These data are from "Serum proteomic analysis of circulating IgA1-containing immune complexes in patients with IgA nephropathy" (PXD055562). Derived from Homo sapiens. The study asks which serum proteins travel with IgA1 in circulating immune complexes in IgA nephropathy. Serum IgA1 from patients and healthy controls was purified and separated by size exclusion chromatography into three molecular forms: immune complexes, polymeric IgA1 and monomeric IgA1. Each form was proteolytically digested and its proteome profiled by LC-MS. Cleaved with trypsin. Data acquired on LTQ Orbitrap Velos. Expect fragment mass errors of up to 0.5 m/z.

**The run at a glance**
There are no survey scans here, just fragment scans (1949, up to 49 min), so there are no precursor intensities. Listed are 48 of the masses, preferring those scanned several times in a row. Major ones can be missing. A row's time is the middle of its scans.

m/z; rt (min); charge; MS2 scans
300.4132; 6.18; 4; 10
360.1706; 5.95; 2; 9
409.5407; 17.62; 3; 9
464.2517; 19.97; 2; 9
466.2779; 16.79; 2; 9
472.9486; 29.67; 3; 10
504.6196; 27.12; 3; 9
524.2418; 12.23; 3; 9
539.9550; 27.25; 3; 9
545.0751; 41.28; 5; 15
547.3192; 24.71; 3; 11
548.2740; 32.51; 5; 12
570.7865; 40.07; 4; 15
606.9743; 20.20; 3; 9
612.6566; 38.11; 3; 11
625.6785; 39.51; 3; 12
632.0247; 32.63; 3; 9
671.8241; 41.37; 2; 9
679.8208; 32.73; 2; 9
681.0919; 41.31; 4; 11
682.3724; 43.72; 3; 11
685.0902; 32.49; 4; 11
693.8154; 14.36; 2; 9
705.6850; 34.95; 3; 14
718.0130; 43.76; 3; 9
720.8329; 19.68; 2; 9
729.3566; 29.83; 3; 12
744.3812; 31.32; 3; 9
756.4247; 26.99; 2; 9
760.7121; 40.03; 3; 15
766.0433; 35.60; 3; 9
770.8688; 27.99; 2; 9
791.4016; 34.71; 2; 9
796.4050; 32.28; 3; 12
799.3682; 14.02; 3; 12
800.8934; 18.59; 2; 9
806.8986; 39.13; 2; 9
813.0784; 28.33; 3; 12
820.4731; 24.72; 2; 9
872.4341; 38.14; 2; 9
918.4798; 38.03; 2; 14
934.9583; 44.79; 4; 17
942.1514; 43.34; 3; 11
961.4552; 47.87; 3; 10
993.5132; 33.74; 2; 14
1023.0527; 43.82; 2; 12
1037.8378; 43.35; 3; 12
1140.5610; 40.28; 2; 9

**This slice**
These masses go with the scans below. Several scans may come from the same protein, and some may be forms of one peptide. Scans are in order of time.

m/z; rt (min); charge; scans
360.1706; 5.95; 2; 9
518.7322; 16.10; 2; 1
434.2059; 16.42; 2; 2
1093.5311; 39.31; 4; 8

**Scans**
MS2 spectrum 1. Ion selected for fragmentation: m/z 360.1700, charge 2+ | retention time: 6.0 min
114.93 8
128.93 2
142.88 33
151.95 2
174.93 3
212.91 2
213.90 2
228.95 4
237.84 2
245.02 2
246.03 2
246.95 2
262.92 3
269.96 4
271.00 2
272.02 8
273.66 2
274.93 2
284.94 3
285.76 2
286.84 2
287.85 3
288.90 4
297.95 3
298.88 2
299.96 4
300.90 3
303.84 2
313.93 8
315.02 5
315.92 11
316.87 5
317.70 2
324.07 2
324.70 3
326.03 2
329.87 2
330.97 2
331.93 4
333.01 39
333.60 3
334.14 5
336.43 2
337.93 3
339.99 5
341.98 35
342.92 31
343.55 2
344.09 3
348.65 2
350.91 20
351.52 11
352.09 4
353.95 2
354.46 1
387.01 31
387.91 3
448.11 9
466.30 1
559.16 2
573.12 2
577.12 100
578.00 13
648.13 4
Interpretation: AAEDSAR
Match probability: 0.85
Alternatives: -
Peak assignments: a2 = 114.93 | b2 = 142.88 | y1 = 174.93 | y2 = 246.03 | b3 = 272.02 | y3 = 333.01 | precursor-H2O^2 = 350.91 | b4 = 387.01 | b4+i = 387.91 | y4 = 448.11 | y5 = 577.12 | y5+i = 578.00 | y6 = 648.13

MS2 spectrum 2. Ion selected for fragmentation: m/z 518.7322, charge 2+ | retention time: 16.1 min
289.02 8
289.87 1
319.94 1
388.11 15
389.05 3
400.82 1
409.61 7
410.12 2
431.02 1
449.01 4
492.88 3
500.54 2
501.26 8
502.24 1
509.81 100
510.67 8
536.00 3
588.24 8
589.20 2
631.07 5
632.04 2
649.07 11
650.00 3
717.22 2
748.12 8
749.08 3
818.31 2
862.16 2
Interpretation: DGSEIASSDR
Match probability: 0.65
Alternatives: GSGSDDTELR, 0.05
Protein: Immunoglobulin superfamily member 1 (IGSF1, Q8N6C5), if the peptide is right
Peak assignments for the first candidate: precursor-H2O^2 = 509.81 | y6-NH3 = 631.07 | y6-NH3+i = 632.04 | b9 = 862.16

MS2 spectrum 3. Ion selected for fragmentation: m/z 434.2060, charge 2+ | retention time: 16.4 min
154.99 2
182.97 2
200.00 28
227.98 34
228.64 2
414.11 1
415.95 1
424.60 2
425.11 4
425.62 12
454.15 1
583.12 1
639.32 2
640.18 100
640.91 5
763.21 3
Interpretation: NIGEFCGK
Match probability: 0.90
Alternatives: -
Protein: Complement C1r subcomponent (C1R, P00736)
Peak assignments: a2 = 200.00 | b2 = 227.98 | b4 = 414.11 | precursor-H2O^2 = 425.11 | y4 = 454.15 | y5 = 583.12 | y6 = 640.18

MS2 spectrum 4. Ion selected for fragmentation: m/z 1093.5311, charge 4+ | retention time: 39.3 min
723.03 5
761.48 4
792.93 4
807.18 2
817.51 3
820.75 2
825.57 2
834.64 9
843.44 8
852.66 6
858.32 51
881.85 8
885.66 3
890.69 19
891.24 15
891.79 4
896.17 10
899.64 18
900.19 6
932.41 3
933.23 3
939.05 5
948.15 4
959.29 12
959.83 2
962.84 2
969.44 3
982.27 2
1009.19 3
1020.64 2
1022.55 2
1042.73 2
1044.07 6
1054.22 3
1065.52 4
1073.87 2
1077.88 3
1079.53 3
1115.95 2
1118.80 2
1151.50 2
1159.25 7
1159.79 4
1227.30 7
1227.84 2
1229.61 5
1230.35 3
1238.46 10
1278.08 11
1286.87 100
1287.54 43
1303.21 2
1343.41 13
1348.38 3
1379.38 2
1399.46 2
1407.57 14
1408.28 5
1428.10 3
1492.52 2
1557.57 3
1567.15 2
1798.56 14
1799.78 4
Interpretation: TPFVTHPGYDTGNGIQLPGTSGQQPSVGQQMIFEEHGFRR
Match probability: 0.90
Alternatives: -
Protein: Fibronectin (FN1, P02751)
Peak assignments: b14^2 = 723.03 | b16-H2O^2 = 834.64 | b16^2 = 843.44 | y23^3 = 858.32 | y24^3 = 896.17 | b17^2 = 900.19 | y16^2 = 959.29 | y20^2 = 1159.79 | y22^2 = 1238.46 | y23-H2O^2 = 1278.08 | y23^2 = 1286.87 | y25^2 = 1407.57 | b15 = 1557.57

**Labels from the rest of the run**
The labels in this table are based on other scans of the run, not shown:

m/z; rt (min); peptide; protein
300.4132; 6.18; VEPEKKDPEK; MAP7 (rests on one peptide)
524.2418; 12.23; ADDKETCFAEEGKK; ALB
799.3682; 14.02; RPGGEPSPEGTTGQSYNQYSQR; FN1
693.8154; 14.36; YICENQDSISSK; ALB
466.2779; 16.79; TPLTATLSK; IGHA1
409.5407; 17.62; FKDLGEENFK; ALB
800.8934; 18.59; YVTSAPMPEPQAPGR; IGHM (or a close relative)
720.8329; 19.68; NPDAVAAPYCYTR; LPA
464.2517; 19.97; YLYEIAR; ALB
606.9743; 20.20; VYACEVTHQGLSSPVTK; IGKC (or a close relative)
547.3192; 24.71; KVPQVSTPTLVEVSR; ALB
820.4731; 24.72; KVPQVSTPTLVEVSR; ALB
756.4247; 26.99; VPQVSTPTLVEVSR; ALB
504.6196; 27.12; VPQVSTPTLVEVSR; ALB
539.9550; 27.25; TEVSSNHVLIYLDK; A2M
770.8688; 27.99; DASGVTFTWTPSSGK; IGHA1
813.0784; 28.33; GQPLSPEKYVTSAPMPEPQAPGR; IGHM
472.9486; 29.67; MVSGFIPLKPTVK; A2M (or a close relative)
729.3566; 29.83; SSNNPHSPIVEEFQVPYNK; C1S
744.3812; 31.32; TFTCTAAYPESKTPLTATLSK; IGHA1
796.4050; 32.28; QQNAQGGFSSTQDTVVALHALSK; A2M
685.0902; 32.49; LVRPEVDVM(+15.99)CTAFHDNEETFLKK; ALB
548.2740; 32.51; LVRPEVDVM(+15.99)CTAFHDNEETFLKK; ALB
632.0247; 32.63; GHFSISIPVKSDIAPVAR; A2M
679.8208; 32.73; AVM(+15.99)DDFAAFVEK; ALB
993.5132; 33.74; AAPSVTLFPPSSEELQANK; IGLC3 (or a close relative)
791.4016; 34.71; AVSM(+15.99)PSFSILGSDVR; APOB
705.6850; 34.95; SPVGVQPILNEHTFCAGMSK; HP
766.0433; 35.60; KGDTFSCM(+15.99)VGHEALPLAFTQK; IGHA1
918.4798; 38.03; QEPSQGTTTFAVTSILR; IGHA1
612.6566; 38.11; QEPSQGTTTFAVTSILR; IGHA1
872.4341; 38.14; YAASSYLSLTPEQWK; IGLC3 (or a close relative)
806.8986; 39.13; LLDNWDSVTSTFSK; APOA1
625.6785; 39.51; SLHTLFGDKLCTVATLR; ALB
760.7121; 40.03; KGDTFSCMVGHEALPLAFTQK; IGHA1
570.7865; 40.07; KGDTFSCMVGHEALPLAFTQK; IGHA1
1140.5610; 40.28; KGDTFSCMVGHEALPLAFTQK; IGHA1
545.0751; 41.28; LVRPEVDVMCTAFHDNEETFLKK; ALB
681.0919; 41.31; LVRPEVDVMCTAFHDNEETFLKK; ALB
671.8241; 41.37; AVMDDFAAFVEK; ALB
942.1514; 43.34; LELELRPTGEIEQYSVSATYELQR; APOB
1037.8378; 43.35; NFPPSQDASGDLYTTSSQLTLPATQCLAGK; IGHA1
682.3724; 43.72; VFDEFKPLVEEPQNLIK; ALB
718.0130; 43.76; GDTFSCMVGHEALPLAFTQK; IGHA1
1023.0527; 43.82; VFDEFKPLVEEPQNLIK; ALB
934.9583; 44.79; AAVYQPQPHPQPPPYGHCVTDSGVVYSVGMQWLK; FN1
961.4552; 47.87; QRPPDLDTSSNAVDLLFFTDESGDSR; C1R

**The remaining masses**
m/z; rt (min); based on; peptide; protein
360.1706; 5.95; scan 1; AAEDSAR; -
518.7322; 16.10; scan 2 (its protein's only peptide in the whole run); DGSEIASSDR (uncertain); IGSF1, if the peptide is right (rests on one peptide)
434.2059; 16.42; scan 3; NIGEFCGK; C1R
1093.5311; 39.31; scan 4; TPFVTHPGYDTGNGIQLPGTSGQQPSVGQQMIFEEHGFRR; FN1